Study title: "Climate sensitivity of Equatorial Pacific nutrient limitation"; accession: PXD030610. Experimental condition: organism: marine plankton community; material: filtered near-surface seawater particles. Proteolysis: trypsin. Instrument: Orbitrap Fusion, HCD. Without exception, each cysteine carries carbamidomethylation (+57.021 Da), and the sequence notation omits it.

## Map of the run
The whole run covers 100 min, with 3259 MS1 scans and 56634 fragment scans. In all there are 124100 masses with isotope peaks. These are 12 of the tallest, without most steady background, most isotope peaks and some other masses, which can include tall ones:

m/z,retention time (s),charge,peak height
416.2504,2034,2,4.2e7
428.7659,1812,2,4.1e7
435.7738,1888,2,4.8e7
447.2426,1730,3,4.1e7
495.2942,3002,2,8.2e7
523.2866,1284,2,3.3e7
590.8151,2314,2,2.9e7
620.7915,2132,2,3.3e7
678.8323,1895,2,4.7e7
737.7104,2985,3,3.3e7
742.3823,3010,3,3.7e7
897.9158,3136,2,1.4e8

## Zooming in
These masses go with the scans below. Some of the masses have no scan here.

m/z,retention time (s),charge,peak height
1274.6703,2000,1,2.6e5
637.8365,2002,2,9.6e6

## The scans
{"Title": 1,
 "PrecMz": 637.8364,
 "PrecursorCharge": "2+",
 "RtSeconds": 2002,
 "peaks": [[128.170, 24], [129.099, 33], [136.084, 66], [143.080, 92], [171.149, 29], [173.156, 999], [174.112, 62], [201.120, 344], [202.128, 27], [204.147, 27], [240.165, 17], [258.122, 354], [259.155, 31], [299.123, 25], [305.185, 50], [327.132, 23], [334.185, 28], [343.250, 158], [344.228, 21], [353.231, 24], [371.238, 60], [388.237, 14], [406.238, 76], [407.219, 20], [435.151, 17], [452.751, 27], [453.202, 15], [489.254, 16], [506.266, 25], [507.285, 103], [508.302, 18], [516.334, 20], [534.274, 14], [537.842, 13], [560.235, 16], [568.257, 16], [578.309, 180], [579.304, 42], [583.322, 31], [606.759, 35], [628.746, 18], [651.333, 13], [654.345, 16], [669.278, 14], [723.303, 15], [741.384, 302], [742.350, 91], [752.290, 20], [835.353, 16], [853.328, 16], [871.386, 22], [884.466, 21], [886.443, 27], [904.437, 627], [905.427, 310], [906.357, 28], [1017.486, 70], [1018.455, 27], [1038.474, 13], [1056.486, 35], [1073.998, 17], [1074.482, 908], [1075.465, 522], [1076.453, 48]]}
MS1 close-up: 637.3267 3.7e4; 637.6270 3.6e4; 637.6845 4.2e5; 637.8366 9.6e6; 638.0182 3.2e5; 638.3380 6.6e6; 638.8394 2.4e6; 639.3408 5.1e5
Fragment ions:
- 305.185: y3 +TGK
- 406.238: y4 +T
- 507.285: y5 +T
- 578.309: y6 +A
- 741.384: y7 +Y
- 904.437: y8 +Y
- 1017.486: y9 +I
- 201.120: b2 +TV
- 371.238: b4 +GI
- 534.274: b5 +Y
- 129.099: y1-H2O
- 489.254: y5-H2O
- 886.443: y8-H2O
- 353.231: b4-H2O
- 579.304: y6 13C
- 905.427: y8 13C
Putative peptide: TVGIYYATTTGK
Conf.: firm

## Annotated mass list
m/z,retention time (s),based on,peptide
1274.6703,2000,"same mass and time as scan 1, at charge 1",TVGIYYATTTGK
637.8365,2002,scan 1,TVGIYYATTTGK